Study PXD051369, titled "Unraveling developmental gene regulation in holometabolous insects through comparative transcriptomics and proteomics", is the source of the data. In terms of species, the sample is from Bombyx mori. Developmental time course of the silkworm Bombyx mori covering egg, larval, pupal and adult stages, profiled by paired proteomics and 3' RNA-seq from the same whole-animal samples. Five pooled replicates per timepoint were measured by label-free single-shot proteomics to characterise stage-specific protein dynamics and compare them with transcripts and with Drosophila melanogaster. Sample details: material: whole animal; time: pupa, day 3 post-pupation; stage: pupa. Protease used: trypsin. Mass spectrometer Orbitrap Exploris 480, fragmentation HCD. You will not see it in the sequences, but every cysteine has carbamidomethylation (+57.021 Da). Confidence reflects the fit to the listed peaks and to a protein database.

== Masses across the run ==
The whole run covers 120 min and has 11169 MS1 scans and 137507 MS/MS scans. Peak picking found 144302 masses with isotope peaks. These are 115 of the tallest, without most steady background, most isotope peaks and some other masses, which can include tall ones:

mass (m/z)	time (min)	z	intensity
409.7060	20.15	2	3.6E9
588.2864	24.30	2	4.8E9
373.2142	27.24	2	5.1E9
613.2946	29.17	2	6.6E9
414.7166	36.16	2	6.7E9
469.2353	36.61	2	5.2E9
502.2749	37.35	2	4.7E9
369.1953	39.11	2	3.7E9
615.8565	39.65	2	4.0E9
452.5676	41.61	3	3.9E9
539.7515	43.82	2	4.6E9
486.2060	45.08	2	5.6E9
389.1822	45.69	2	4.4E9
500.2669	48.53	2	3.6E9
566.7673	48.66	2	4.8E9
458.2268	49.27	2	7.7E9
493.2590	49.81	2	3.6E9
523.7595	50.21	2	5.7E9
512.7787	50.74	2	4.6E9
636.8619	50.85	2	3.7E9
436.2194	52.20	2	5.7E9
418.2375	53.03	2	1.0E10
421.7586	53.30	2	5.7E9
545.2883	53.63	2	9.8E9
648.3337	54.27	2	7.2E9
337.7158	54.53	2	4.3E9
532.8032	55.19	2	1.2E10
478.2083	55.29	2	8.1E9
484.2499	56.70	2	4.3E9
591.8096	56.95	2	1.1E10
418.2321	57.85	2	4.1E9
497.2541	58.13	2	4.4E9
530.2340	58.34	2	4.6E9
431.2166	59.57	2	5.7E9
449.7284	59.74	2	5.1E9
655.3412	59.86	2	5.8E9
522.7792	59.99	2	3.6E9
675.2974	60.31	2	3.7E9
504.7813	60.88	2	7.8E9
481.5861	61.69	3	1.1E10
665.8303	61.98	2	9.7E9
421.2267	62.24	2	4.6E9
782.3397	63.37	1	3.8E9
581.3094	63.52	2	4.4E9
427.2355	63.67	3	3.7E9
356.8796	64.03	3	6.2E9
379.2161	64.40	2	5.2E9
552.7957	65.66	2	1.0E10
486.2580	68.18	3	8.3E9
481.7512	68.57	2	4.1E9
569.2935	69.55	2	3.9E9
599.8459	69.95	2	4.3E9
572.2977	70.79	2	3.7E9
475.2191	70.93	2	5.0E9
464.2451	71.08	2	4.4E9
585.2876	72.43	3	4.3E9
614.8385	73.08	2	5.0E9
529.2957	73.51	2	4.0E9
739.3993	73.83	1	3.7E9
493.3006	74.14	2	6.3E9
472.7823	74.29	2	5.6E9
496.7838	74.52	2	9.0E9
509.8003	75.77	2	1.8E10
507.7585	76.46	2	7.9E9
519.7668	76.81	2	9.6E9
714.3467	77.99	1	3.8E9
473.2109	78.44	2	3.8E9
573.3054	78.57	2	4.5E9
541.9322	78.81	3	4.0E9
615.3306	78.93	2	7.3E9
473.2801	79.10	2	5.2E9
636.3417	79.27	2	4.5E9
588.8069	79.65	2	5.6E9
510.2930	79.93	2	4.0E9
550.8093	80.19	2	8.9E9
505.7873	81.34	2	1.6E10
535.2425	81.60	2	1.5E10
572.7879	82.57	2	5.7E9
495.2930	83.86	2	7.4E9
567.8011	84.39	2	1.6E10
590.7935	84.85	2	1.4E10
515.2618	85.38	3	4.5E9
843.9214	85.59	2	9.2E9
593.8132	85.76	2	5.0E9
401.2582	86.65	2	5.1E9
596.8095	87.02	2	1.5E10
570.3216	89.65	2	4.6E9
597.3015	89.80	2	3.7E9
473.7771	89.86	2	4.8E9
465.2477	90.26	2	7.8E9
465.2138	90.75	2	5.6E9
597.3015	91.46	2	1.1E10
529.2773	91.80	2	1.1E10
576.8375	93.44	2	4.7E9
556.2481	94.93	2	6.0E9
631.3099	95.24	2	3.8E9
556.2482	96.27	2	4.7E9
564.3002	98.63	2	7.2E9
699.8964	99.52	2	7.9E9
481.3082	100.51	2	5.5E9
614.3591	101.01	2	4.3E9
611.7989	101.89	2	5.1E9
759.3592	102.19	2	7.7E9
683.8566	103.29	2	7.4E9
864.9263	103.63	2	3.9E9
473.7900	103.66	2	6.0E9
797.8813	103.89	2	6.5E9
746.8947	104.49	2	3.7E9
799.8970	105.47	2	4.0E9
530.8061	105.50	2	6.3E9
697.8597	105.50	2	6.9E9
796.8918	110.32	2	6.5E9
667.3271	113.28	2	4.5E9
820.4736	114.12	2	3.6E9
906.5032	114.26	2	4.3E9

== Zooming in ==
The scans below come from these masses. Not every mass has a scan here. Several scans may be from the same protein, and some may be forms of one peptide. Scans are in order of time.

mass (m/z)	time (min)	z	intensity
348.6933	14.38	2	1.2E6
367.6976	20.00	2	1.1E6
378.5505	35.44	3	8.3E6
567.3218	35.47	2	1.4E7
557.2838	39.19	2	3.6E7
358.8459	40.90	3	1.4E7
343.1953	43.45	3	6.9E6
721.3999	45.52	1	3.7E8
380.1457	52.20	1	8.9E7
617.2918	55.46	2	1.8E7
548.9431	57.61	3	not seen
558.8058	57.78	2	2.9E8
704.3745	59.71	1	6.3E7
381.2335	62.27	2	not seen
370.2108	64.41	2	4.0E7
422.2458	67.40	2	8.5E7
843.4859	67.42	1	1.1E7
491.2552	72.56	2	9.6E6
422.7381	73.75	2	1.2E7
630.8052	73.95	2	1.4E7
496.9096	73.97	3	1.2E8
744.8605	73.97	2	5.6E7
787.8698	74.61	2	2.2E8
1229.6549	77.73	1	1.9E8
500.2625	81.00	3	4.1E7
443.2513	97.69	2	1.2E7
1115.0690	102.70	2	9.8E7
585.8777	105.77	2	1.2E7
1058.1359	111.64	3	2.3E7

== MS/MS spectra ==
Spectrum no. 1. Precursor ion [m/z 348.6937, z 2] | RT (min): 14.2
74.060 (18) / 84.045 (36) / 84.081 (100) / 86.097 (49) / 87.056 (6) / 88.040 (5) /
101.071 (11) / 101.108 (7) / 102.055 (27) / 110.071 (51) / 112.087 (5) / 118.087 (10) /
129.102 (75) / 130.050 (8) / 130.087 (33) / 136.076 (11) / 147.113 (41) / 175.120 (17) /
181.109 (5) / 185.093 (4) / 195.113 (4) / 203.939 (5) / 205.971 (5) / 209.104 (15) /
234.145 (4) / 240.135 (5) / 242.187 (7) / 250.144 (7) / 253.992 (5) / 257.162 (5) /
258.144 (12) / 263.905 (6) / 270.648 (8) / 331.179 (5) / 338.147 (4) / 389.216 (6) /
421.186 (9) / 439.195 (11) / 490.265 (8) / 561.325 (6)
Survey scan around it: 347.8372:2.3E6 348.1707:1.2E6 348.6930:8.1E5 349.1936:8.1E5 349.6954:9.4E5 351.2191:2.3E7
Marked peaks: no ion series assigned
Best candidate: unassigned

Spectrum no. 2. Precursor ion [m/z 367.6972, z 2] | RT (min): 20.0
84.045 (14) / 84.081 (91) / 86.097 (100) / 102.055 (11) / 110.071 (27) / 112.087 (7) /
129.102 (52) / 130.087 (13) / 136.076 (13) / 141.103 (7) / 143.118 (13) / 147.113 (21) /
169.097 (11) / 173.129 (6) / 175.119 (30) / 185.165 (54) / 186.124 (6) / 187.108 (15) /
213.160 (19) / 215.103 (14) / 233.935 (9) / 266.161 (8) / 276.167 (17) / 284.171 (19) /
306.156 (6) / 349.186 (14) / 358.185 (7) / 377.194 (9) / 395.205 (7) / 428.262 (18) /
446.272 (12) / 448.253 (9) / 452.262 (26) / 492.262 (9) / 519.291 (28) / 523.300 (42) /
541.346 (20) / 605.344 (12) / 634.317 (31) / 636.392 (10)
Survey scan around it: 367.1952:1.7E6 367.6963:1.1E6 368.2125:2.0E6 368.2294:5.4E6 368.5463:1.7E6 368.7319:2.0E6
Marked peaks:
mz,ion
112.087,immonium R-NH3
175.119,y1
187.108,a2
215.103,b2
349.186,y3
448.253,y4
519.291,y5
634.317,y6
Best candidate: VDAVSSR selected as M+1
Conf.: 0.99
Protein: Chromatin modifying protein 1b (692931, Q2F5S8)

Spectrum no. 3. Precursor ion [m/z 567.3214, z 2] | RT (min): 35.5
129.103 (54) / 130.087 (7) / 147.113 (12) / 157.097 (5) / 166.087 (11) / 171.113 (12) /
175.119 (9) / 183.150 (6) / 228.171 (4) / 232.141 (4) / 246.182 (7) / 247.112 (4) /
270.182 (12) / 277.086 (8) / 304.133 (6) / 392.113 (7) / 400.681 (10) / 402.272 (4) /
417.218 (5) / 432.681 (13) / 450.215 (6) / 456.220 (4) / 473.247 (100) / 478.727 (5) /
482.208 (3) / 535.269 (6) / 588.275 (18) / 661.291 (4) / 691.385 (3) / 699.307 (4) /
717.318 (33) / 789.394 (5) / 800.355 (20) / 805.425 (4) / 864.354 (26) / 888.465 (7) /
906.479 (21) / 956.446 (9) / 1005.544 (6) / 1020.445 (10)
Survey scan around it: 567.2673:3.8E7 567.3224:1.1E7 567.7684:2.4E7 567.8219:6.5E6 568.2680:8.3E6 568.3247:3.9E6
Marked peaks:
mz,ion
129.103,y1-H2O
130.087,y1-NH3
147.113,y1
228.171,b2
246.182,y2
402.272,y4
691.385,y7
789.394,b8
805.425,y8
888.465,b9
906.479,y9
1005.544,y10
Best candidate: KVTNSMAGVVK
Conf.: 0.99
Protein: Chromatin modifying protein 1b (692931, Q2F5S8)
Further peaks fit a co-eluting peptide: LGVM[Oxidation]EDPSNR [z=2] - b2 171.113, y1 175.119, b3 270.182, b4 417.218, y4 473.247, y5 588.275, b6 661.291, y6 717.318, y7 864.354, y9 1020.445

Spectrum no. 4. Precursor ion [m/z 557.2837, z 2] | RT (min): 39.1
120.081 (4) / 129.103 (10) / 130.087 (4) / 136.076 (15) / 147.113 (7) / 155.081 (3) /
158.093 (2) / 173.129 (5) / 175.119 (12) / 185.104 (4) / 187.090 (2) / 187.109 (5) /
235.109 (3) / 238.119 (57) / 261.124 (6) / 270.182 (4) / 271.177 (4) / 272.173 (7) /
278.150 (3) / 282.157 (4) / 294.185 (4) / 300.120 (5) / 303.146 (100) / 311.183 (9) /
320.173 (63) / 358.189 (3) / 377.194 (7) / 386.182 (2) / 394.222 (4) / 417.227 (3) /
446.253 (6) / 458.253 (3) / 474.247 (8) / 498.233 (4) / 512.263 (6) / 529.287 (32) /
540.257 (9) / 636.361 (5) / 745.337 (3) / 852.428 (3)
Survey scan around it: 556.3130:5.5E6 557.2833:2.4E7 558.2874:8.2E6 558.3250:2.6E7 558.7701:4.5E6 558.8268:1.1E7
Marked peaks: no ion series assigned
Best candidate: no reliable match

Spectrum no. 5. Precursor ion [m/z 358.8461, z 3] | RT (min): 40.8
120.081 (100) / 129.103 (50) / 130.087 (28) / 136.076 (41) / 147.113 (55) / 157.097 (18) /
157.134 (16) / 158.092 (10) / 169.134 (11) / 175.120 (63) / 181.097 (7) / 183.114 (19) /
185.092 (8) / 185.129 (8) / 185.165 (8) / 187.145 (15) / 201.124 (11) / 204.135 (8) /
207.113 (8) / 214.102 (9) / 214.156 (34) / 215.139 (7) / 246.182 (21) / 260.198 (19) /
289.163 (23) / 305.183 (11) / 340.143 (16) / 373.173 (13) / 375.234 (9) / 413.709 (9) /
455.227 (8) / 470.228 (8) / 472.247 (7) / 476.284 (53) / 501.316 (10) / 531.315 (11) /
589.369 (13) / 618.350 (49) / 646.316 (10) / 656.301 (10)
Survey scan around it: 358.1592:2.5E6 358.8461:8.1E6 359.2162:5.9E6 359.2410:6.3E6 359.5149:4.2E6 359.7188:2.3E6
Marked peaks:
mz,ion
120.081,immonium F
129.103,y1-H2O
130.087,y1-NH3
147.113,y1
204.135,y2
413.709,y8(2+)
455.227,y9-H2O(2+)
470.228,y4
Best candidate: FTPSATEHGK
Conf.: 0.45
Other contenders: SPTSVPQCAK, 0.10
Protein: SOSS complex subunit B homolog (101738171, A0A8R1WK60), if the peptide is right

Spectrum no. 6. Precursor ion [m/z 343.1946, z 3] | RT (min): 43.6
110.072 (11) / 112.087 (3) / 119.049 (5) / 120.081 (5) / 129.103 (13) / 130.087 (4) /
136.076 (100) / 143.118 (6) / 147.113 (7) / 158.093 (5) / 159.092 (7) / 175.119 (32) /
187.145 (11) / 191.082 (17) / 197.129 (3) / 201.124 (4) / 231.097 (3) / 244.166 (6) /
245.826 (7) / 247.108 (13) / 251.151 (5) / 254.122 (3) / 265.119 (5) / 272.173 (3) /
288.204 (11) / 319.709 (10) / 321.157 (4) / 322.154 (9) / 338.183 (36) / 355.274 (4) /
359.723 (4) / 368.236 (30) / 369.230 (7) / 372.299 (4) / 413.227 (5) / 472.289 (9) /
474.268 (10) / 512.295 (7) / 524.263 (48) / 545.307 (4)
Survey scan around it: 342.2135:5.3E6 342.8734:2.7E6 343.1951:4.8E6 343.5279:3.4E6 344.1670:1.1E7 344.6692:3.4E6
Marked peaks:
mz,ion
112.087,immonium R-NH3
136.076,immonium Y
158.093,y1-NH3
175.119,y1
245.826,y6(3+)
265.119,a2
272.173,y2
319.709,y5(2+)
359.723,y6-NH3(2+)
368.236,y6(2+)
Best candidate: EYPLRPPR
Conf.: 0.99
Protein: E2 ubiquitin-conjugating enzyme (692982, Q2F5J7)

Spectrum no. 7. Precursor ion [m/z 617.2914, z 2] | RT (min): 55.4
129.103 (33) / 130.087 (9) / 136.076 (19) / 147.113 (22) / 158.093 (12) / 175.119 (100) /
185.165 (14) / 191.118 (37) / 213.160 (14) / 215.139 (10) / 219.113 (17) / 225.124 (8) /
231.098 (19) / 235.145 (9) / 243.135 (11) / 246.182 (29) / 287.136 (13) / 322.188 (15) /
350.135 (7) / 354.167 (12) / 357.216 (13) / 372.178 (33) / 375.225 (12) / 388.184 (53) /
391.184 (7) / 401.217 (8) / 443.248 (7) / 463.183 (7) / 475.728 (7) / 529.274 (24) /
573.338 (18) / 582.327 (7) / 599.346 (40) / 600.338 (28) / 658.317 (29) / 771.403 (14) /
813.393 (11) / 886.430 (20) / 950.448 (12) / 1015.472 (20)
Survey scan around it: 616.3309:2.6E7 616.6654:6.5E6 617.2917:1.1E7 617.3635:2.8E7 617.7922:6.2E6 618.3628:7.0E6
Marked peaks:
mz,ion
158.093,y1-NH3
175.119,y1
191.118,a2
219.113,b2
287.136,y2-NH3
401.217,y3
463.183,b4
529.274,y5
658.317,y6
771.403,y7
886.430,y8
1015.472,y9
Best candidate: AFEDIEGAPER
Conf.: 0.99
Protein: Transporter (A0A8R1WHV0)

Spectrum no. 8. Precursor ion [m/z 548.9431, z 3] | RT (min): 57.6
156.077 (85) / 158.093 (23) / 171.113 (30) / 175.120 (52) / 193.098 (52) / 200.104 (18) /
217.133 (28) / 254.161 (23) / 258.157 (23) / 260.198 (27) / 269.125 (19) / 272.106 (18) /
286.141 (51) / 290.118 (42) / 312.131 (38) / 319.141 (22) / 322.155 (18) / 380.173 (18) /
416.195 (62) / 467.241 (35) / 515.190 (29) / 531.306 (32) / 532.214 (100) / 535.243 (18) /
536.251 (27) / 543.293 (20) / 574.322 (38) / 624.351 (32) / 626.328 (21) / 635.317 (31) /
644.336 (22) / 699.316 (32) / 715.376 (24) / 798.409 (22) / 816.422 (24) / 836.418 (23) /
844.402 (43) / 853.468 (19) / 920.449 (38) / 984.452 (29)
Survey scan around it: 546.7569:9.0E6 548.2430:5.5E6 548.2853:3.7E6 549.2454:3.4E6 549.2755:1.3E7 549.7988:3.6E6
Marked peaks:
mz,ion
156.077,y1
319.141,y2
416.195,y3
535.243,y4-H2O
543.293,b5
626.328,b6-H2O
644.336,b6
715.376,b7
798.409,b8-H2O
816.422,b8
Best candidate: RDLASTATYLHPYH
Conf.: 0.99
Protein: Aminopeptidase (101743240, I3VR81)
Further peaks fit a co-eluting peptide: IGDLYVDM[Oxidation]R [z=2] - b2 171.113, y1 175.120, b3 286.141, y2 322.155, y4 536.251, y5 699.316, y8 984.452

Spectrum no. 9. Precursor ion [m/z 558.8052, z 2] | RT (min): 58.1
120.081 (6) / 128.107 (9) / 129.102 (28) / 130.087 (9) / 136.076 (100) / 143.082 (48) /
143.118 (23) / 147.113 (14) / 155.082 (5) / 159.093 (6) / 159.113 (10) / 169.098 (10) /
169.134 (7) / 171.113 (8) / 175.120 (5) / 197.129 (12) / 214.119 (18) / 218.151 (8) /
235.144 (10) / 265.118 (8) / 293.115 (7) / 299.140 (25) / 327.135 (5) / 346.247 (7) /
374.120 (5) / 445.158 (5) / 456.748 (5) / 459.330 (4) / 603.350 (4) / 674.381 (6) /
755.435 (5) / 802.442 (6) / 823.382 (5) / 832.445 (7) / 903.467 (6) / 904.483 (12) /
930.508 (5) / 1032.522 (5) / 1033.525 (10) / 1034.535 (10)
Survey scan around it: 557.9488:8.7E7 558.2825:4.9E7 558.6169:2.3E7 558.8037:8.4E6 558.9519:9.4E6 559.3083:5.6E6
Marked peaks:
mz,ion
159.113,a2
169.098,b2-H2O
175.120,y1
456.748,y8-H2O(2+)
603.350,y5
674.381,y6
802.442,y7
930.508,y8
Best candidate: SVQQALESVR
Conf.: 0.90
Protein: Aminopeptidase (101743240, I3VR81)
Further peaks fit a co-eluting peptide: AAAVYYEADEELKAK [z=3] - b2 143.082, y1 147.113, b3 214.119, y2 218.151, y3 346.247, y4 459.330, y7 832.445, y9 1032.522

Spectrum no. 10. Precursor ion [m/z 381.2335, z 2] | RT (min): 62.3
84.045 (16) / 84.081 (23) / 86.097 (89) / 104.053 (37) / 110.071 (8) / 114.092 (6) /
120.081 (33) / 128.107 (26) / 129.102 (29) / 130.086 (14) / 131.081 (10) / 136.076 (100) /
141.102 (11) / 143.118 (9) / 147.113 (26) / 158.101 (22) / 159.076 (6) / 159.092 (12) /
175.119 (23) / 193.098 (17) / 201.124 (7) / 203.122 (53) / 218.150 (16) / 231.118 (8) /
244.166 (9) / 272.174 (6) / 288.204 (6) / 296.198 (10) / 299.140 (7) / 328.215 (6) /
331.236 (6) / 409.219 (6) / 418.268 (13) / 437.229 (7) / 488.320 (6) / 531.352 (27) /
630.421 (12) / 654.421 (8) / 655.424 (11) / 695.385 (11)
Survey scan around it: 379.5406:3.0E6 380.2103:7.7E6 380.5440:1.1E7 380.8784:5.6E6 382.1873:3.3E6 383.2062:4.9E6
Marked peaks:
mz,ion
84.081,immonium K-NH3
86.097,immonium L/I
104.053,immonium M
129.102,y1-H2O
130.086,y1-NH3
147.113,y1
201.124,y2-NH3
203.122,a2
218.150,y2
231.118,b2
331.236,y3
418.268,y4
531.352,y5
630.421,y6
Best candidate: MVLSLAK
Conf.: 0.95
Protein: CCR4-NOT transcription complex subunit 9 (A0A8R1XH32)

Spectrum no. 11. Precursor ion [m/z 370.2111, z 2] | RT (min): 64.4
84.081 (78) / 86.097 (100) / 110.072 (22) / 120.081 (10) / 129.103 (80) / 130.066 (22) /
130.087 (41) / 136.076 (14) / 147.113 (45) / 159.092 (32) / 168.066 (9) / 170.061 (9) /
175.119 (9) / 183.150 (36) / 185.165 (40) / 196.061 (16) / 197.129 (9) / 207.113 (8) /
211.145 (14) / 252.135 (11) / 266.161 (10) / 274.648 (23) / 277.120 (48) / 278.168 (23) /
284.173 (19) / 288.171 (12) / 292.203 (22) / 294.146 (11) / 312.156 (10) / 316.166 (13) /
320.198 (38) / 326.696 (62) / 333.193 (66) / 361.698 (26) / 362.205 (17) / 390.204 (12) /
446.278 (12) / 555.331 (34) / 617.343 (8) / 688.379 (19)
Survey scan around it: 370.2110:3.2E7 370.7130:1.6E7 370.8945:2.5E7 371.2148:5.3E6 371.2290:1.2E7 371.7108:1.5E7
Marked peaks: no ion series assigned
Best candidate: unassigned

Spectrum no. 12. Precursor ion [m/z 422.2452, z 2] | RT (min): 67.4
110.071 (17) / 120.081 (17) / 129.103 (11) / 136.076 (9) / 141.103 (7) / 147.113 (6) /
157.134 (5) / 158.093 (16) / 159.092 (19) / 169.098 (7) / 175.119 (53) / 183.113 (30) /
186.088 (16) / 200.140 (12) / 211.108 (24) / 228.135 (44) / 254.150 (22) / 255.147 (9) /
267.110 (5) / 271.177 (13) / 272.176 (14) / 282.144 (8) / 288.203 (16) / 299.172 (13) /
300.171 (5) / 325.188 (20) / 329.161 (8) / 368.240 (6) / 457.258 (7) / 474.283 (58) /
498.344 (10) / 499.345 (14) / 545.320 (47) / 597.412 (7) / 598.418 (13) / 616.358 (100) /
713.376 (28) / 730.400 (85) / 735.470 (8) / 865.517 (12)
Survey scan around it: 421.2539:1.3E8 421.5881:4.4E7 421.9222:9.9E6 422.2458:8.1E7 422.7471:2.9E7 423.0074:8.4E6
Marked peaks:
mz,ion
158.093,y1-NH3
159.092,immonium W
175.119,y1
186.088,int(NA)
200.140,a2
211.108,b2-NH3
228.135,b2
271.177,a3
282.144,b3-NH3
288.203,y2
299.172,b3
300.171,y5-NH3(2+)
329.161,int(AAW)
457.258,y3-NH3
474.283,y3
545.320,y4
616.358,y5
713.376,y6-NH3
730.400,y6
Best candidate: LNAAWLR
Conf.: 0.99
Protein: Aminopeptidase (101743240, I3VR81)

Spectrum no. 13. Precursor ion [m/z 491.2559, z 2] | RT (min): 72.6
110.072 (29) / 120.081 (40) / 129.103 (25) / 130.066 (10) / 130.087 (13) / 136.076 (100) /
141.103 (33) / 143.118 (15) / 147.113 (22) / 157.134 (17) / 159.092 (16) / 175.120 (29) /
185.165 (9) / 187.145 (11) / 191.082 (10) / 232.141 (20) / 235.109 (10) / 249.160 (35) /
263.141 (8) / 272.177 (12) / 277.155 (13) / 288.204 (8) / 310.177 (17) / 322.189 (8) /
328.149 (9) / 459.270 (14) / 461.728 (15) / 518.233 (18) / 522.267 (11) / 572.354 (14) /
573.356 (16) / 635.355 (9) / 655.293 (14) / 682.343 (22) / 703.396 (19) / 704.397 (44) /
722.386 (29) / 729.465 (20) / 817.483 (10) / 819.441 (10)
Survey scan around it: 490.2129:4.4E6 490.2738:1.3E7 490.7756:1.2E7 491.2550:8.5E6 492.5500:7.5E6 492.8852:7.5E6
Marked peaks:
mz,ion
129.103,y1-H2O
130.087,y1-NH3
136.076,immonium Y
147.113,y1
159.092,immonium W
272.177,a2
310.177,y2
682.343,y6
Best candidate: LWSGLDYK
Conf.: 0.90
Protein: Beta-hexosaminidase (A0A8R2AJL6)

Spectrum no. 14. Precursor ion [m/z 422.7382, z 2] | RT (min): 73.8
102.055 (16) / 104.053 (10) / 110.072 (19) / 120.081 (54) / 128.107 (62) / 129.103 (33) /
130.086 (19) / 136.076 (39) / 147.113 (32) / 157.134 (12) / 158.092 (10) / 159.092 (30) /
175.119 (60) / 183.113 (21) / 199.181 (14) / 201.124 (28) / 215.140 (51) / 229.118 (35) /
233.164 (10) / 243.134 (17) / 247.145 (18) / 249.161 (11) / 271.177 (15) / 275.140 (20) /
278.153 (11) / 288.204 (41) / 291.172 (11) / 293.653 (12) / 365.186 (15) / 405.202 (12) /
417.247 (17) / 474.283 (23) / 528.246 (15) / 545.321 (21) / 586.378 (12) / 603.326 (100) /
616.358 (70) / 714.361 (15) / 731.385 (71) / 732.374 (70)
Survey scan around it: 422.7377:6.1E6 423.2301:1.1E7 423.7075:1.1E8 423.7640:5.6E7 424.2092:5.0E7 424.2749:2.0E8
Relative to scan 12, the neutral mass is about 0.99 Da heavier. The peaks in common include scan 12's y1, y2, y3, y4 and y5. Shifted by that mass: that scan's b2 to 229.118, y6 to 731.385.
Marked peaks:
mz,ion
158.092,y1-NH3
159.092,immonium W
175.119,y1
201.124,a2
229.118,b2
271.177,y2-NH3
288.204,y2
474.283,y3
545.321,y4
616.358,y5
714.361,y6-NH3
731.385,y6
Best candidate: LN[Deamidated]AAWLR
Conf.: 0.99
Protein: Aminopeptidase (101743240, I3VR81)

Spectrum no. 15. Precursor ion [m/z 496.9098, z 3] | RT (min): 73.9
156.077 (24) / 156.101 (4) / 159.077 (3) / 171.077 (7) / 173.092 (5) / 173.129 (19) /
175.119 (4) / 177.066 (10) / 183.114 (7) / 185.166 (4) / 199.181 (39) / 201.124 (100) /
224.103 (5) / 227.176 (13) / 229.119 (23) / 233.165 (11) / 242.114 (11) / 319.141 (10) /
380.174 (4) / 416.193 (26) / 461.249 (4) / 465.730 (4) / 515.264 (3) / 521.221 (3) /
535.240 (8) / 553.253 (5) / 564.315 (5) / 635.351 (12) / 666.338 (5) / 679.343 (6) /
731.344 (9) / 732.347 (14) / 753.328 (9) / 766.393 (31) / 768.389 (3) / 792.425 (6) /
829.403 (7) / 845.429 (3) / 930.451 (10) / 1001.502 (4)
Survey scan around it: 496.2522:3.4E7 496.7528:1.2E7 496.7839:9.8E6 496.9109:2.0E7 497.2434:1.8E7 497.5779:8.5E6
Compared with scan 8, this peptide measures about 156.10 Da lighter. The peaks in common include scan 8's y1, y2 and y3.
Marked peaks:
mz,ion
156.077,y1
159.077,int(AS)
173.092,int(TA)
201.124,a2
229.119,b2
319.141,y2
416.193,y3
465.730,y7(2+)
515.264,int(TYLH)
535.240,y4-H2O
553.253,y4
666.338,y5
829.403,y6
930.451,y7
Best candidate: DLASTATYLHPYH
Conf.: 0.99
Protein: Aminopeptidase (101743240, I3VR81)

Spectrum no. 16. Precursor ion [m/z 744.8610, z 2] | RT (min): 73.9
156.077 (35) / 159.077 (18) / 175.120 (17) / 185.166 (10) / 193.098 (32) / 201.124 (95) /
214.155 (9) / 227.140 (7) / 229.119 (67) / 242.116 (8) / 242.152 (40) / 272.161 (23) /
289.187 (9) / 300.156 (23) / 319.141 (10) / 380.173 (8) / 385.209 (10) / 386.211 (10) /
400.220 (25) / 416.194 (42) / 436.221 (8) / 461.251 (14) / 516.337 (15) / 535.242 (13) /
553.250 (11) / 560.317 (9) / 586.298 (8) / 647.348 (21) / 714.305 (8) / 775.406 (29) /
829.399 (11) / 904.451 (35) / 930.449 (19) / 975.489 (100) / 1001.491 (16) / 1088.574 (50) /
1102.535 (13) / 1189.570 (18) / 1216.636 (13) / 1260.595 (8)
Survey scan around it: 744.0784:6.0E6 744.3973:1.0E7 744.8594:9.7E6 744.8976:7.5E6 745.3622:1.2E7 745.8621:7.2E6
The same neutral mass as scan 15, at another charge and at about the same time. Recurring here: that scan's b2, y1, y2, y3, y4, y6 and y7.
Marked peaks:
mz,ion
156.077,y1
159.077,int(AS)
201.124,a2
229.119,b2
272.161,a3
300.156,b3
319.141,y2
416.194,y3
535.242,y4-H2O
553.250,y4
829.399,y6
930.449,y7
1001.491,y8
1102.535,y9
1189.570,y10
1260.595,y11
Best candidate: DLASTATYLHPYH
Conf.: 0.99
Protein: Aminopeptidase (101743240, I3VR81)

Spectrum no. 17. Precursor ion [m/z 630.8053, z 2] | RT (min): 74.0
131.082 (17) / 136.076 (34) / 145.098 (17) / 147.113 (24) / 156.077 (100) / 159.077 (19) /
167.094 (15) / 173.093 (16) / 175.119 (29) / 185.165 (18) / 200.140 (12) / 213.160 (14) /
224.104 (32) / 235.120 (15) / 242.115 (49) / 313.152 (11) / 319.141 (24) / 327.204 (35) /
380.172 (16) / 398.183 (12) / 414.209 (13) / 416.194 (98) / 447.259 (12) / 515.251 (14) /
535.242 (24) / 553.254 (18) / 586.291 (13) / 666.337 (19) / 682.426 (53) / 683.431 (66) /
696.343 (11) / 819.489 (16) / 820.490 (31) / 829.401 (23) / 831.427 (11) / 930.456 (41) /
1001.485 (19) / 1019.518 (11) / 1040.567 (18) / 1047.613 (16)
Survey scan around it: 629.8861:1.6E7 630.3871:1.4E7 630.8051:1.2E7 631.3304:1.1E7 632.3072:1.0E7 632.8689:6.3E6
Against scan 16, this peptide measures about 228.11 Da lighter. The two peak together, so the shorter may have broken off the longer in the ion source. Shared peaks include scan 16's y1, y2, y3, y4, y6, y7 and y8.
Marked peaks:
mz,ion
131.082,a2
136.076,immonium Y
145.098,int(TA-CO)
156.077,y1
159.077,b2
173.093,int(TA)
235.120,int(HP)
242.115,b3-H2O
313.152,b4-H2O
319.141,y2
398.183,y3-H2O
414.209,b8-H2O(2+)
416.194,y3
535.242,y4-H2O
553.254,y4
666.337,y5
829.401,y6
930.456,y7
1001.485,y8
Best candidate: ASTATYLHPYH
Conf.: 0.99
Protein: Aminopeptidase (101743240, I3VR81)

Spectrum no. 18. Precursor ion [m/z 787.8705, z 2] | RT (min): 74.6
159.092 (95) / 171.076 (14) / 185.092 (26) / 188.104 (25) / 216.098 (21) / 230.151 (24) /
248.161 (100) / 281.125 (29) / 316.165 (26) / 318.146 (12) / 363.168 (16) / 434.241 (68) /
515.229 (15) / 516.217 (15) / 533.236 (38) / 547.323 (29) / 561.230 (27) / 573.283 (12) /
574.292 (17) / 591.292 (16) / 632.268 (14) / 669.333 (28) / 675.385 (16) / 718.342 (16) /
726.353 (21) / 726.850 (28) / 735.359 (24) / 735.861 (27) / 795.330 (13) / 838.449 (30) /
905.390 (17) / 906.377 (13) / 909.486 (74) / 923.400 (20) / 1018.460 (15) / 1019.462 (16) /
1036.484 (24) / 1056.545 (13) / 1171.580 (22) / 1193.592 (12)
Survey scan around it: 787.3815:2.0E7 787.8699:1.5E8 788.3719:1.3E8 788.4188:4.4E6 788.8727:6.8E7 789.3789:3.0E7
Marked peaks: no ion series assigned
Best candidate: not identified

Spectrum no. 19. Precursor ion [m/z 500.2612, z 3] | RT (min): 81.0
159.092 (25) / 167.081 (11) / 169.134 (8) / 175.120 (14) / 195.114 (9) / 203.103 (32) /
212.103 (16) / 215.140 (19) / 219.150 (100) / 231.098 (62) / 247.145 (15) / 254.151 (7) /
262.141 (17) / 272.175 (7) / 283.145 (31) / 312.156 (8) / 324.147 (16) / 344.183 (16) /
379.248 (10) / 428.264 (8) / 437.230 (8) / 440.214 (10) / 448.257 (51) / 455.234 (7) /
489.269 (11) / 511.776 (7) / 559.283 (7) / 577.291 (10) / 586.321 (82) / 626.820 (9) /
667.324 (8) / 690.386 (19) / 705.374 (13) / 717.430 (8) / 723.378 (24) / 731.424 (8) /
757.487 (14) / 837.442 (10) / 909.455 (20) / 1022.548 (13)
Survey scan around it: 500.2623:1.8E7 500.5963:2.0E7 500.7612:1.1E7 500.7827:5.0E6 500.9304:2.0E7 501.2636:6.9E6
Marked peaks:
mz,ion
159.092,immonium W
203.103,int(TE-CO)
212.103,int(PN)
219.150,a2
231.098,int(TE)
247.145,b2
262.141,y2
324.147,int(WH)
344.183,int(TEI)
437.230,int(IWH)
440.214,int(PNID)
455.234,y7(2+)
489.269,y4
511.776,y8(2+)
586.321,y5
626.820,y10(2+)
705.374,y6-H2O
723.378,y6
909.455,y7
1022.548,y8
Best candidate: FVTEIWHPNIDK
Conf.: 0.99
Protein: E2 ubiquitin-conjugating enzyme (692982, Q2F5J7)

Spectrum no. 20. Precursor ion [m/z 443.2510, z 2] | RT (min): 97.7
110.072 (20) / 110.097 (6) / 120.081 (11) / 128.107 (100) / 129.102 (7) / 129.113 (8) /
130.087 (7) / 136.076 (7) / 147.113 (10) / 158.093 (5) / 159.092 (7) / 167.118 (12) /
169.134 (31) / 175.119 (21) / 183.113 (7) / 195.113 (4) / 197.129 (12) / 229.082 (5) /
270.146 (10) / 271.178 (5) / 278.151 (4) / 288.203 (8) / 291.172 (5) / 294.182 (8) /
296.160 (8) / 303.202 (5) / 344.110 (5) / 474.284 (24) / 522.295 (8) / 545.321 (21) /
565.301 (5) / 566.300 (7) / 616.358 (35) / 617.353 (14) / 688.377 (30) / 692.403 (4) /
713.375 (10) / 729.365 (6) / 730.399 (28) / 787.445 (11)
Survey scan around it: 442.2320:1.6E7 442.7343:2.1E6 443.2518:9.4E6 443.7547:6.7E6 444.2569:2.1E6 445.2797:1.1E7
Compared with scan 12, this peptide measures about 42.01 Da heavier. Shared peaks include that scan's y1, y2, y3, y4, y5 and y6. Moved by the same mass: that scan's b2 to 270.146.
Marked peaks:
mz,ion
128.107,a1
129.113,immonium R
158.093,y1-NH3
159.092,immonium W
175.119,y1
270.146,b2
271.178,y2-NH3
288.203,y2
474.284,y3
545.321,y4
616.358,y5
713.375,y6-NH3
730.399,y6
Best candidate: [Acetyl]-LNAAWLR
Conf.: 0.90
Protein: Aminopeptidase (101743240, I3VR81)

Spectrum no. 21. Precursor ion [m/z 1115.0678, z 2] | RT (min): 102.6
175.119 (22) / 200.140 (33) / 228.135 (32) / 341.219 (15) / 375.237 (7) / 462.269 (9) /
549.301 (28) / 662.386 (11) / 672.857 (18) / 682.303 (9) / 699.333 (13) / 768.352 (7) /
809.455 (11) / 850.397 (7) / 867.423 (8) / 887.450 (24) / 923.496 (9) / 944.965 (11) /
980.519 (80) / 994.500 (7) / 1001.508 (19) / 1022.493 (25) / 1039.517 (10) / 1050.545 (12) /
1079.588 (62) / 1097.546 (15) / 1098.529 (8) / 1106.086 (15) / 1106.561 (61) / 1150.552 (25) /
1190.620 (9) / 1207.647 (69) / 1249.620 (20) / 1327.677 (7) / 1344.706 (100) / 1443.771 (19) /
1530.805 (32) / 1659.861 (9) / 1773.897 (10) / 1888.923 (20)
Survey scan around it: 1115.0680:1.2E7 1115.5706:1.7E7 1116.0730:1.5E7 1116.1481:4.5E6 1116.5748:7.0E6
Marked peaks:
mz,ion
175.119,y1
200.140,a2
228.135,b2
341.219,b3
375.237,y3
462.269,y4
549.301,y5
662.386,y6
672.857,y12(2+)
682.303,b6-NH3
699.333,b6
768.352,b7-H2O
809.455,y7
867.423,b8-H2O
887.450,y16(2+)
923.496,y8
944.965,y17(2+)
980.519,y9
994.500,a9
1001.508,y18(2+)
1022.493,b9
1079.588,y10
1106.561,precursor-NH3(2+)
1150.552,b10
1190.620,y11-NH3
1207.647,y11
1249.620,b11
1327.677,y12-NH3
1344.706,y12
1443.771,y13
1530.805,y14
1659.861,y15
1773.897,y16
1888.923,y17
Best candidate: NLLDNESVHQVGNFISSSLR
Conf.: 0.75

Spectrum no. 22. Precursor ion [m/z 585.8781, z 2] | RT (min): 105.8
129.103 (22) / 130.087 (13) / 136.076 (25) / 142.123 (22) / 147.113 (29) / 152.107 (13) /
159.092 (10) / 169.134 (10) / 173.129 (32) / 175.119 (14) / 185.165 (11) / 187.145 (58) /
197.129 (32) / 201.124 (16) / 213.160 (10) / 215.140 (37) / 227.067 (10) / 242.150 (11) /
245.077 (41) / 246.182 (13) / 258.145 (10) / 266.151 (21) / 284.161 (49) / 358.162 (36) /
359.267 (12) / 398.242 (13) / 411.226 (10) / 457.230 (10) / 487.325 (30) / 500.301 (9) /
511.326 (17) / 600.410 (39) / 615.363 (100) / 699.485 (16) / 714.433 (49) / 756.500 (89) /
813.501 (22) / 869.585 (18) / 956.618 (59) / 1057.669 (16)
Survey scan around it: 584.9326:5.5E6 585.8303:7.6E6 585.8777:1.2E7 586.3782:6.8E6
Marked peaks:
mz,ion
129.103,y1-H2O
130.087,y1-NH3
147.113,y1
173.129,int(SL-CO)
185.165,int(VI-CO)
187.145,a2
197.129,b2-H2O
201.124,int(SL)
213.160,int(VI)
215.140,b2
242.150,int(IGA)
246.182,y2
258.145,int(SLG)
284.161,b3-H2O
359.267,y3
487.325,y5
600.410,y6
699.485,y7
756.500,y8
869.585,y9
956.618,y10
1057.669,y11
Best candidate: LTSLGVIGALVK
Conf.: 0.99
Protein: CCR4-NOT transcription complex subunit 9 (A0A8R1XH32)

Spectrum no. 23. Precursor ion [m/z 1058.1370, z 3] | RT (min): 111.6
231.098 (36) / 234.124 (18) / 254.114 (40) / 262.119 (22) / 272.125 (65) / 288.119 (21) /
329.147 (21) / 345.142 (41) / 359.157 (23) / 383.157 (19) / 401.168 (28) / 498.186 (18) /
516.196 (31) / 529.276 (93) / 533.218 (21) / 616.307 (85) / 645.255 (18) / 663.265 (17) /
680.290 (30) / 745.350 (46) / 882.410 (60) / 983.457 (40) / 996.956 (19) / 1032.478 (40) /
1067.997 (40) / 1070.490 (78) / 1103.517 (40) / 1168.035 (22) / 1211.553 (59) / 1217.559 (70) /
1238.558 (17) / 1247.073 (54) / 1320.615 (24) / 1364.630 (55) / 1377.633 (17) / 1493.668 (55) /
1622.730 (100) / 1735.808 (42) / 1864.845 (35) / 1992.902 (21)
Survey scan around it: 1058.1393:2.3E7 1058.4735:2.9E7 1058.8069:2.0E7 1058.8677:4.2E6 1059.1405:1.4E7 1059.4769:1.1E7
Marked peaks:
mz,ion
231.098,int(TE)
234.124,int(NF-CO)
262.119,int(NF)
272.125,b3-H2O
288.119,int(ASE)
329.147,int(AQE)
345.142,int(TEN)
359.157,int(ASEA)
401.168,b4-H2O
516.196,b5-NH3
529.276,y5
533.218,b5
616.307,y6
663.265,b6-NH3
680.290,b6
745.350,y7
882.410,y8
983.457,y9
996.956,y17(2+)
1032.478,y18(2+)
1067.997,y19(2+)
1070.490,y10
1103.517,y20(2+)
1168.035,y21(2+)
1211.553,y22(2+)
1217.559,y11
1238.558,y23-NH3(2+)
1247.073,y23(2+)
1320.615,y24(2+)
1364.630,y12
1377.633,y25(2+)
1493.668,y13
1622.730,y14
1735.808,y15
1864.845,y16
1992.902,y17
Best candidate: STTENFASEAAAQEIEEFFSTHESPGAER
Conf.: 0.99
Protein: Aminopeptidase (101743240, I3VR81)

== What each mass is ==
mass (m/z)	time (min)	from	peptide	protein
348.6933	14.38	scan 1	unknown	-
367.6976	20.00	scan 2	VDAVSSR selected as M+1	Chromatin modifying protein 1b (Q2F5S8)
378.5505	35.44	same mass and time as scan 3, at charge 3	KVTNSMAGVVK	Chromatin modifying protein 1b (Q2F5S8)
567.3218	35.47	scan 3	KVTNSMAGVVK	Chromatin modifying protein 1b (Q2F5S8)
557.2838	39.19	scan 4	unknown	-
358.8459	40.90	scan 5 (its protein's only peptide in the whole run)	FTPSATEHGK (only a guess)	SOSS complex subunit B homolog (A0A8R1WK60), if the peptide is right (rests on one peptide)
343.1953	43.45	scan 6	EYPLRPPR	E2 ubiquitin-conjugating enzyme (Q2F5J7)
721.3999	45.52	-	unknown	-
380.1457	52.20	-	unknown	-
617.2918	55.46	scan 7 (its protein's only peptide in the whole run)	AFEDIEGAPER	Transporter (A0A8R1WHV0) (rests on one peptide)
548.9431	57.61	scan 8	RDLASTATYLHPYH	Aminopeptidase (I3VR81)
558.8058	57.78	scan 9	SVQQALESVR	Aminopeptidase (I3VR81)
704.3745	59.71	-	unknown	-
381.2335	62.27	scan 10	MVLSLAK	CCR4-NOT transcription complex subunit 9 (A0A8R1XH32)
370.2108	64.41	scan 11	unknown	-
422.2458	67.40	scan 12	LNAAWLR	Aminopeptidase (I3VR81)
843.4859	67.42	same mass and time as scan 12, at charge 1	LNAAWLR	Aminopeptidase (I3VR81)
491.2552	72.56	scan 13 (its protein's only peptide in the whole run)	LWSGLDYK	Beta-hexosaminidase (A0A8R2AJL6) (rests on one peptide)
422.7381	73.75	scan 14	LN[Deamidated]AAWLR	Aminopeptidase (I3VR81)
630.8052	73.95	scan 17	ASTATYLHPYH	Aminopeptidase (I3VR81)
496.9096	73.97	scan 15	DLASTATYLHPYH	Aminopeptidase (I3VR81)
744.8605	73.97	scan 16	DLASTATYLHPYH	Aminopeptidase (I3VR81)
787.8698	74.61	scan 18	unknown	-
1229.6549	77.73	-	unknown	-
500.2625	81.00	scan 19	FVTEIWHPNIDK	E2 ubiquitin-conjugating enzyme (Q2F5J7)
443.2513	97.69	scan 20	[Acetyl]-LNAAWLR	Aminopeptidase (I3VR81)
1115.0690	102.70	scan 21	NLLDNESVHQVGNFISSSLR (uncertain)	-
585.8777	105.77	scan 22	LTSLGVIGALVK	CCR4-NOT transcription complex subunit 9 (A0A8R1XH32)
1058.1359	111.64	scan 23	STTENFASEAAAQEIEEFFSTHESPGAER	Aminopeptidase (I3VR81)

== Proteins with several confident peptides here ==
- Scans 2 and 3: 2 peptides of Chromatin modifying protein 1b (692931, Q2F5S8). These scans cover residues 74-80 and 89-99 of its 203 residues.
- Scans 6 and 19: 2 peptides of E2 ubiquitin-conjugating enzyme (692982, Q2F5J7). These scans cover residues 64-71 and 74-85 of its 168 residues.
- Scans 8, 9, 12, 14, 15, 16, 17, 20 and 23: 6 peptides of Aminopeptidase (101743240, I3VR81). These scans cover residues 885-944 of its 944 residues.
- Scans 10 and 22: 2 peptides of CCR4-NOT transcription complex subunit 9 (A0A8R1XH32). These scans cover residues 147-158 and 226-232 of its 307 residues.